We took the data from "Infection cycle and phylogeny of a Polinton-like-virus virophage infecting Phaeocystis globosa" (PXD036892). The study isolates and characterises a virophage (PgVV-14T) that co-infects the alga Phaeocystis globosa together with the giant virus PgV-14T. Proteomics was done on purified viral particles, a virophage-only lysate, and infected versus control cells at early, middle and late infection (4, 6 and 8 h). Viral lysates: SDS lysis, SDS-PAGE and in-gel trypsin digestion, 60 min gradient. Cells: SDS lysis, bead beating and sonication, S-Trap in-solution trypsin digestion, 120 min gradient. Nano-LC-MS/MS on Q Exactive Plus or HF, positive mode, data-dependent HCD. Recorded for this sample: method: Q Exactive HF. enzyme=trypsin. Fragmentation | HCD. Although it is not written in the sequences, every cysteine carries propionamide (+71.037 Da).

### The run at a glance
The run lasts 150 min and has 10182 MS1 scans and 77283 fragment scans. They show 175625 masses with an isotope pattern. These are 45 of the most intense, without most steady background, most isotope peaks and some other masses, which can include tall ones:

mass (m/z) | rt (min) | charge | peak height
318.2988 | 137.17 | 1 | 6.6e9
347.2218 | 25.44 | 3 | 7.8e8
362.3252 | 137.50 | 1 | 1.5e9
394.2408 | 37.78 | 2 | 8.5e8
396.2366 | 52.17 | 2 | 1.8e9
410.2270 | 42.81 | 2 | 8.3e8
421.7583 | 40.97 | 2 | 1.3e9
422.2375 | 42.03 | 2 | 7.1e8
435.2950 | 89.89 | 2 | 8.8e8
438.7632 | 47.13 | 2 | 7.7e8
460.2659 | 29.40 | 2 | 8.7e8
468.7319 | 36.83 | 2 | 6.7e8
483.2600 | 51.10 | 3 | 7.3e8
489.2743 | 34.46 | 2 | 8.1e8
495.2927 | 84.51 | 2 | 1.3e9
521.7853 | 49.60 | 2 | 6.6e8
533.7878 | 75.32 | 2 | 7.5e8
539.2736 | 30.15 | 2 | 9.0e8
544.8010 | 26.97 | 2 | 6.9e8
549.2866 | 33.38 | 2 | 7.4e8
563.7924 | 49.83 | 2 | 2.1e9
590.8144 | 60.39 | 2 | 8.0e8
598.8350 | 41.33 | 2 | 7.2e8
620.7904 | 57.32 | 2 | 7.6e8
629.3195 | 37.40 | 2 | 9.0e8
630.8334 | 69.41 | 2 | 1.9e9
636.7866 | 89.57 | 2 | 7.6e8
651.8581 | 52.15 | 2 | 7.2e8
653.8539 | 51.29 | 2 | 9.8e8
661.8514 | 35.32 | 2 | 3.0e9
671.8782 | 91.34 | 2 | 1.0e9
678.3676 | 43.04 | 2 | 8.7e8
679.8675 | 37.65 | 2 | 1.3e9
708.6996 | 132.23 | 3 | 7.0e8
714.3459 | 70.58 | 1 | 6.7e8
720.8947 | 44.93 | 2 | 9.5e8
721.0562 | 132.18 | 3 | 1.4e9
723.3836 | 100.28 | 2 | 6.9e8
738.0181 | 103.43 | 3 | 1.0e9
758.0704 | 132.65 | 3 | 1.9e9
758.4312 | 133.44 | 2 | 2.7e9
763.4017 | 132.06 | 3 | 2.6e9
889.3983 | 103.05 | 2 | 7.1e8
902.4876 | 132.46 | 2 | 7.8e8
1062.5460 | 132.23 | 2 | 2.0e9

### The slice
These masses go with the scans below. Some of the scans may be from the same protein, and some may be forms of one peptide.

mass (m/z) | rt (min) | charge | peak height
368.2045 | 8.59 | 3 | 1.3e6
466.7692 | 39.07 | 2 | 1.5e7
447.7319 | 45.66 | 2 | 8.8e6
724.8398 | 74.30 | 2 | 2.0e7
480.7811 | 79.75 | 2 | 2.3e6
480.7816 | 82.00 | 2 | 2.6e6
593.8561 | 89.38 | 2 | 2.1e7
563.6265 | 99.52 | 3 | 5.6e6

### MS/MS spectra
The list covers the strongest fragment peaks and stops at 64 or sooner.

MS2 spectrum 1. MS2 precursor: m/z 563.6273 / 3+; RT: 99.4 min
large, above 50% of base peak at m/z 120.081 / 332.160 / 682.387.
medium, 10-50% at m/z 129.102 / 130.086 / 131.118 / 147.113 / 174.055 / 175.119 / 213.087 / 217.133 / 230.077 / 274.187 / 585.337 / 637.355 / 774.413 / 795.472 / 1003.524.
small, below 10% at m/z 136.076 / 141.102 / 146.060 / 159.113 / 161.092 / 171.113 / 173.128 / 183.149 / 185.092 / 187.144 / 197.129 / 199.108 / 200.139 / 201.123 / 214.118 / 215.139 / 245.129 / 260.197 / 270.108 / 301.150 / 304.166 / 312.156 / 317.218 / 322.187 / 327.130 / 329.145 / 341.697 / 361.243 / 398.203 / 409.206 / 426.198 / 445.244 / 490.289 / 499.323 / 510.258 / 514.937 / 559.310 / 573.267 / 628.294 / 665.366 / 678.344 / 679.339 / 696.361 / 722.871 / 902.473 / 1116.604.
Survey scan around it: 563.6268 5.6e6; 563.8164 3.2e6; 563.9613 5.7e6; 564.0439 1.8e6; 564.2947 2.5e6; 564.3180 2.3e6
Shortlist: {"FPDGGVLTQHFETLK": 0.99}
Protein: NADH-cytochrome b5 reductase (PANT1444_LOCUS8937, A0A7S0EJI5, Phaeocystis antarctica)
Peak labels:
120.081,Imm-F
129.102,y1-H2O
130.086,y1-NH3
147.113,y1
214.118,int(GGV)
217.133,a2
230.077,int(DGG)
245.129,b2
260.197,y2
270.108,int(PDG)
327.130,int(PDGG)
329.145,int(DGGV)
332.160,a3
361.243,y3
426.198,int(PDGGV)
490.289,y4
573.267,b6
637.355,y5
665.366,y12 2+
722.871,y13 2+
774.413,y6
902.473,y7
1003.524,y8
1116.604,y9

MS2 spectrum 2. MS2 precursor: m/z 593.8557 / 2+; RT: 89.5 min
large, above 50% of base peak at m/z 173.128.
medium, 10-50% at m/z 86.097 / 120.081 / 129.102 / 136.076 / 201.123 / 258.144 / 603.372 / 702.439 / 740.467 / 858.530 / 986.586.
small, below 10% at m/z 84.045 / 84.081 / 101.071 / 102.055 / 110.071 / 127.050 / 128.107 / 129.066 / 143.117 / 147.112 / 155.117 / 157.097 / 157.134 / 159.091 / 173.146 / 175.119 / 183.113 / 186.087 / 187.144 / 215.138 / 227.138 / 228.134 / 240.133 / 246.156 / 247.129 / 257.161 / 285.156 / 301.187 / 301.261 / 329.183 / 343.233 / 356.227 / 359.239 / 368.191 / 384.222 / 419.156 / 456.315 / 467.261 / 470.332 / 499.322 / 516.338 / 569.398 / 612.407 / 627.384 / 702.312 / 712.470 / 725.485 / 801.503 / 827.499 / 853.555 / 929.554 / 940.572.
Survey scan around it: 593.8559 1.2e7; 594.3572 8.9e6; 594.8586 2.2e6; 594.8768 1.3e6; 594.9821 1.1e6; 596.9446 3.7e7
Shortlist: unassigned

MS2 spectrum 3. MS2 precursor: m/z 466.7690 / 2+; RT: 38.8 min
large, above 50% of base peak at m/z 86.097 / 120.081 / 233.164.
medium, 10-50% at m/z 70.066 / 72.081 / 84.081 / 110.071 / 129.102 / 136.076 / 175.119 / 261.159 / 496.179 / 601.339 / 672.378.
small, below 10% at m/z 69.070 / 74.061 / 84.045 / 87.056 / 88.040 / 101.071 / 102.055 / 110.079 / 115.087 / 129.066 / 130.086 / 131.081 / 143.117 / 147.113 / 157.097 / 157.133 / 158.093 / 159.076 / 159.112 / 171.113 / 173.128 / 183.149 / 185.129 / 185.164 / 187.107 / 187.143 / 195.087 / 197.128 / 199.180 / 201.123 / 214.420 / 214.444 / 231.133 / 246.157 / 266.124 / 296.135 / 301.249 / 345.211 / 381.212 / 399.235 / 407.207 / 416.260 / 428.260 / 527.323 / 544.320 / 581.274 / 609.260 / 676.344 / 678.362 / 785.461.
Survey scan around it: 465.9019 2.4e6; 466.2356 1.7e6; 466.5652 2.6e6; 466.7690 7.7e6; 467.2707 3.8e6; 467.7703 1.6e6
Shortlist: {"FLAGQGIAR": 0.99}
Protein: Band 7 domain-containing protein (PCOR1465_LOCUS513, A0A7S1HPW3, Phaeocystis cordata)
Peak labels:
84.045,Imm-Q-NH3
86.097,Imm-L/I
101.071,Imm-Q
120.081,Imm-F
129.066,int(AG)
143.117,int(GI-CO)
157.133,int(LA-CO)
158.093,y1-NH3
171.113,int(GI)
175.119,y1
185.129,int(LA)
233.164,a2
246.157,y2
261.159,b2
399.235,y4-NH3
416.260,y4
544.320,y5
601.339,y6
672.378,y7
785.461,y8
Apparently also in the isolation window: HQDDIITGHFSK (3+, m/z 466.56): y1 147.113, b2 266.124, y3 381.212, b4 496.179, b5 609.260, y6 676.344

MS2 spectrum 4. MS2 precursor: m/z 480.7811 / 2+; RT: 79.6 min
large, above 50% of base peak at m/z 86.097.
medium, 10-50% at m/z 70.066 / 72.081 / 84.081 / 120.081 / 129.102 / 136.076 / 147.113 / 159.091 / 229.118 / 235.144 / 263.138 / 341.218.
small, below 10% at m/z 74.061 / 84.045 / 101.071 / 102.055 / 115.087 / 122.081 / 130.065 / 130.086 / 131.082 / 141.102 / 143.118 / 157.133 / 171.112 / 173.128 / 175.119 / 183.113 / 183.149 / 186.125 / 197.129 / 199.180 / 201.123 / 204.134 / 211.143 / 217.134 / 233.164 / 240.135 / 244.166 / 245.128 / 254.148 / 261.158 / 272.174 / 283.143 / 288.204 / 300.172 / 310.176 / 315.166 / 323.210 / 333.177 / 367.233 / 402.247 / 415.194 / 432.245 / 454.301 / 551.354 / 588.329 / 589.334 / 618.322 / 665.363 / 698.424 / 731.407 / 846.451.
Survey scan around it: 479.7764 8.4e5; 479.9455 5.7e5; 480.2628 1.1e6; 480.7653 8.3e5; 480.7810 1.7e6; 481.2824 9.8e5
Shortlist: {"VYFPLPPK": 0.99}
Protein: NADH-cytochrome b5 reductase (PANT1444_LOCUS8937, A0A7S0EJI5, Phaeocystis antarctica)
Peak labels:
70.066,Imm-P
72.081,Imm-V
84.081,Imm-K-NH3
86.097,Imm-L/I
120.081,Imm-F
129.102,y1-H2O
130.086,y1-NH3
136.076,Imm-Y
147.113,y1
183.149,int(PL-CO)
211.143,int(PL)
235.144,a2
244.166,y2
245.128,b2-H2O
263.138,b2
323.210,y3-H2O
341.218,y3
454.301,y4
551.354,y5
698.424,y6

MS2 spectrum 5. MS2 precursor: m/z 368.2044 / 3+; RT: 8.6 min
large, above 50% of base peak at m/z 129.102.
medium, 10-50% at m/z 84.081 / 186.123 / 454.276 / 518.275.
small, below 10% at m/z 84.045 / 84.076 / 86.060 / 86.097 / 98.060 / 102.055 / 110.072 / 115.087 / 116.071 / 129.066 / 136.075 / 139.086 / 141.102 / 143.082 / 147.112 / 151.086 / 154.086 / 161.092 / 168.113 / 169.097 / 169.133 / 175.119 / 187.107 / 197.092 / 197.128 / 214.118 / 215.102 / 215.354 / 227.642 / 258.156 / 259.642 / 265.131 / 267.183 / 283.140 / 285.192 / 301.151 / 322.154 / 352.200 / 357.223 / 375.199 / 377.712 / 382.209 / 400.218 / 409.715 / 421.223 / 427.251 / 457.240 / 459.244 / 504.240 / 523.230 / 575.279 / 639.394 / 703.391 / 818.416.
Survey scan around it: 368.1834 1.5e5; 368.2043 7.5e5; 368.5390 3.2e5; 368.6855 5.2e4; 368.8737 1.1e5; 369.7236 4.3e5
Shortlist: {"GKVDGKPVM[+15.9949]R": 0.99}
Protein: NADH-cytochrome b5 reductase (PANT1444_LOCUS8937, A0A7S0EJI5, Phaeocystis antarctica)
Peak labels:
84.081,Imm-K-NH3
168.113,b2-H2O
169.097,b2-NH3
175.119,y1
186.123,b2
227.642,y4-CH4SO 2+
258.156,y2-CH4SO
259.642,y4 2+
267.183,b3-H2O
285.192,b3
301.151,int(DGK)
322.154,y2
352.200,y6 2+
357.223,y3-CH4SO
377.712,y7-CH4SO 2+
382.209,b4-H2O
400.218,b4
409.715,y7 2+
421.223,y3
427.251,y8-CH4SO 2+
454.276,y4-CH4SO
457.240,b5
459.244,y8 2+
518.275,y4
639.394,y6-CH4SO
703.391,y6
818.416,y7

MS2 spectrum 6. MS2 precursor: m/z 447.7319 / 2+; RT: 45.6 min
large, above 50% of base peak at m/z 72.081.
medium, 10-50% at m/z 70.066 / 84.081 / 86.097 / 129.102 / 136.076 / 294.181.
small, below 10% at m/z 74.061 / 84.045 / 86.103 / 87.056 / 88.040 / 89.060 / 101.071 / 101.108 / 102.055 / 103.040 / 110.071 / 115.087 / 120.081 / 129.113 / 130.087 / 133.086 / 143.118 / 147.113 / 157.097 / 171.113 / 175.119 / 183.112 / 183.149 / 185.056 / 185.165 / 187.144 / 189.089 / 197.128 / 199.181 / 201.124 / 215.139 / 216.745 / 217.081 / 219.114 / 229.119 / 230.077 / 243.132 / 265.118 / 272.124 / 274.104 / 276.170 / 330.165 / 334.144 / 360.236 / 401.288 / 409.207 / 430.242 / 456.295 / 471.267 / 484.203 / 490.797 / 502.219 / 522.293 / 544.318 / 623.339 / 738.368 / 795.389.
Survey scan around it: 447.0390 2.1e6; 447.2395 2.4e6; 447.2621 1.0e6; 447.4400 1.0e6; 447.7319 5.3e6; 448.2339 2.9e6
Shortlist: {"VGDTIDFK": 0.50, "VGDTLDFK": 0.50}
Leucine and isoleucine cannot be told apart here.
Protein: NADH-cytochrome b5 reductase (PANT1444_LOCUS8937, A0A7S0EJI5, Phaeocystis antarctica)
Peak labels under the best match:
72.081,Imm-V
74.061,Imm-T
84.081,Imm-K-NH3
86.097,Imm-L/I
88.040,Imm-D
101.108,Imm-K
120.081,Imm-F
129.102,a2
130.087,y1-NH3
147.113,y1
157.097,b2
187.144,int(TI-CO)
189.089,int(DT-CO)
197.128,int(TI-H2O)
201.124,int(ID-CO)
215.139,int(TI)
217.081,int(DT)
229.119,int(ID)
272.124,b3
274.104,int(GDT)
276.170,y2-H2O
294.181,y2
330.165,int(DTI)
409.207,y3
522.293,y4
623.339,y5
738.368,y6
795.389,y7

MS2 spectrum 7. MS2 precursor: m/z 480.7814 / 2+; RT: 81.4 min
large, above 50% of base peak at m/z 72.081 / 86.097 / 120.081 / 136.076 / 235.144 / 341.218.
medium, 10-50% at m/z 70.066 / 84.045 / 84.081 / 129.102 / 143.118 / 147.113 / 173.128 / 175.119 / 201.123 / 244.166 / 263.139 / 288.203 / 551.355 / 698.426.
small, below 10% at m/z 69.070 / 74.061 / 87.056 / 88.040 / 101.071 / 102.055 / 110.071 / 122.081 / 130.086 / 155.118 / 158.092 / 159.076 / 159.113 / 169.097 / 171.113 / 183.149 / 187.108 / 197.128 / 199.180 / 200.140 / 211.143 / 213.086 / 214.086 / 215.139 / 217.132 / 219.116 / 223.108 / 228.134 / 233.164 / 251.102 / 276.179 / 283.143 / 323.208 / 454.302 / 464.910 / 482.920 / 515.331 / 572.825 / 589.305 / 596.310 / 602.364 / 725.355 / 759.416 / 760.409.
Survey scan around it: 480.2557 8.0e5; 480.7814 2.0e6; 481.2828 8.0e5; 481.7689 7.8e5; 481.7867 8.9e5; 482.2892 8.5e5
Same precursor as scan 4, but 2 min later. Recurring here: scan 4's b2, y1, y2, y3, y4, y5 and y6.
Shortlist: {"VYFPLPPK": 0.99}
Protein: NADH-cytochrome b5 reductase (PANT1444_LOCUS8937, A0A7S0EJI5, Phaeocystis antarctica)
Peak labels:
70.066,Imm-P
72.081,Imm-V
84.081,Imm-K-NH3
86.097,Imm-L/I
120.081,Imm-F
129.102,y1-H2O
130.086,y1-NH3
136.076,Imm-Y
147.113,y1
183.149,int(PL-CO)
211.143,int(PL)
235.144,a2
244.166,y2
263.139,b2
276.179,y5 2+
323.208,y3-H2O
341.218,y3
454.302,y4
551.355,y5
698.426,y6

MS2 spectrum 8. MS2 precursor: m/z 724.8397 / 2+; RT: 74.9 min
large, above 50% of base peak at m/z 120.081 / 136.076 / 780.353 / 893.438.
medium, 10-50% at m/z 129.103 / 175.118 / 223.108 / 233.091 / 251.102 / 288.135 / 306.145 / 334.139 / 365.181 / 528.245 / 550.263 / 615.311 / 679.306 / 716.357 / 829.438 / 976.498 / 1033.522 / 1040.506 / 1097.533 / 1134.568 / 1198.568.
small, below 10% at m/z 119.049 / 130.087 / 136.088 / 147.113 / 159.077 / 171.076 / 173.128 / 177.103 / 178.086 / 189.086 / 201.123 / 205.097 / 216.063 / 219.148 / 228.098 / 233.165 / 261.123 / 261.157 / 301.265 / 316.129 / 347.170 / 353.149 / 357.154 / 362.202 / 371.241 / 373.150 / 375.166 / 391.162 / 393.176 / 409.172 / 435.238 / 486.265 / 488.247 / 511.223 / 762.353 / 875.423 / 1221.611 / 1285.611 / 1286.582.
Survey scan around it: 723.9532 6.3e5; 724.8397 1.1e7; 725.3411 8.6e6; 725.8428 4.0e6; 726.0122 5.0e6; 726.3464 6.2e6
Shortlist: {"YSTGFISE[+14.0157]DM[+15.9949]IR": 0.40}
Protein: NADH-cytochrome b5 reductase (PANT1444_LOCUS8937, A0A7S0EJI5, Phaeocystis antarctica), if the peptide is right
Peak labels:
120.081,Imm-F
136.076,Imm-Y
159.077,int(TG)
171.076,int(ST-H2O)
173.128,int(IS-CO)
175.118,y1
177.103,int(GF-CO)
189.086,int(ST)
201.123,int(IS)
205.097,int(GF)
223.108,a2
233.091,b2-H2O
233.165,int(FI-CO)
251.102,b2
261.157,int(FI)
288.135,int(TGF-H2O)
306.145,int(TGF)
334.139,b3-H2O
371.241,y3-CH4SO
391.162,b4-H2O
393.176,int(STGF)
409.172,b4
435.238,y3
486.265,y4-CH4SO
550.263,y4
716.357,y6-CH4SO
762.353,y6-H2O
780.353,y6
829.438,y7-CH4SO
875.423,y7-H2O
893.438,y7
1040.506,y8
1097.533,y9
1198.568,y10
1221.611,y11-CH4SO
1285.611,y11

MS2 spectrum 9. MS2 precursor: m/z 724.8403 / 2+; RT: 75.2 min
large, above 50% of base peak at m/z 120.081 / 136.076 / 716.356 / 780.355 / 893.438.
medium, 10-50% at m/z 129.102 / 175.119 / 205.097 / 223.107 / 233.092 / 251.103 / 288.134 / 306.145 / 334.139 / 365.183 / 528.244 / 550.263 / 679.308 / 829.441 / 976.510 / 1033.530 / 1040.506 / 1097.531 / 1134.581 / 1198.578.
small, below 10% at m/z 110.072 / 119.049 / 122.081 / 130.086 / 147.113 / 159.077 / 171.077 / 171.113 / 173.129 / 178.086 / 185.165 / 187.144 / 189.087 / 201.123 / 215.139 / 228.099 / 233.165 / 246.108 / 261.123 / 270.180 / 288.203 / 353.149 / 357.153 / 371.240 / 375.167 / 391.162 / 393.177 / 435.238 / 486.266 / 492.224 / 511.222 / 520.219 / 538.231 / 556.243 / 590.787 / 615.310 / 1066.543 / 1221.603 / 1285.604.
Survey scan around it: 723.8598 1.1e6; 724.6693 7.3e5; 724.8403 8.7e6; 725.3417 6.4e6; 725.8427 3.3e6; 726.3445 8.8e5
Shortlist: {"YSTGFISE[+14.0157]DM[+15.9949]IR": 0.55}
Protein: NADH-cytochrome b5 reductase (PANT1444_LOCUS8937, A0A7S0EJI5, Phaeocystis antarctica), if the peptide is right
Peak labels:
120.081,Imm-F
136.076,Imm-Y
159.077,int(TG)
171.077,int(ST-H2O)
173.129,int(IS-CO)
175.119,y1
189.087,int(ST)
201.123,int(IS)
205.097,int(GF)
223.107,a2
228.099,int(STG-H2O)
233.092,b2-H2O
246.108,int(STG)
251.103,b2
288.134,int(TGF-H2O)
288.203,y2
306.145,int(TGF)
334.139,b3-H2O
371.240,y3-CH4SO
391.162,b4-H2O
393.177,int(STGF)
435.238,y3
486.266,y4-CH4SO
528.244,a5
538.231,b5-H2O
550.263,y4
556.243,b5
590.787,y10-H2O 2+
716.356,y6-CH4SO
780.355,y6
829.441,y7-CH4SO
893.438,y7
976.510,y8-CH4SO
1033.530,y9-CH4SO
1040.506,y8
1097.531,y9
1134.581,y10-CH4SO
1198.578,y10
1221.603,y11-CH4SO
1285.604,y11

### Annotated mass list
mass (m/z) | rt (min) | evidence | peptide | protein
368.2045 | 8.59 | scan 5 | GKVDGKPVM[+15.9949]R | NADH-cytochrome b5 reductase (A0A7S0EJI5)
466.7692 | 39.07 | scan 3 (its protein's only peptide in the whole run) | FLAGQGIAR | Band 7 domain-containing protein (A0A7S1HPW3) (rests on one peptide)
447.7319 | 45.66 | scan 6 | VGDTIDFK (I or L uncertain) | NADH-cytochrome b5 reductase (A0A7S0EJI5)
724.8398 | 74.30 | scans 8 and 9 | YSTGFISE[+14.0157]DM[+15.9949]IR (uncertain) | NADH-cytochrome b5 reductase (A0A7S0EJI5), if the peptide is right
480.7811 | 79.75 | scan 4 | VYFPLPPK | NADH-cytochrome b5 reductase (A0A7S0EJI5)
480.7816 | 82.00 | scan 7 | VYFPLPPK | NADH-cytochrome b5 reductase (A0A7S0EJI5)
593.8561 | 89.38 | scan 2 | not assigned | -
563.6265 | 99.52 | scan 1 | FPDGGVLTQHFETLK | NADH-cytochrome b5 reductase (A0A7S0EJI5)

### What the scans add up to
- Scans 1, 4, 5, 6 and 7: 4 peptides of NADH-cytochrome b5 reductase (PANT1444_LOCUS8937, A0A7S0EJI5, Phaeocystis antarctica). These scans cover residues 121-130 and 148-178 of its 338 residues. Scans 8 and 9 may belong here too.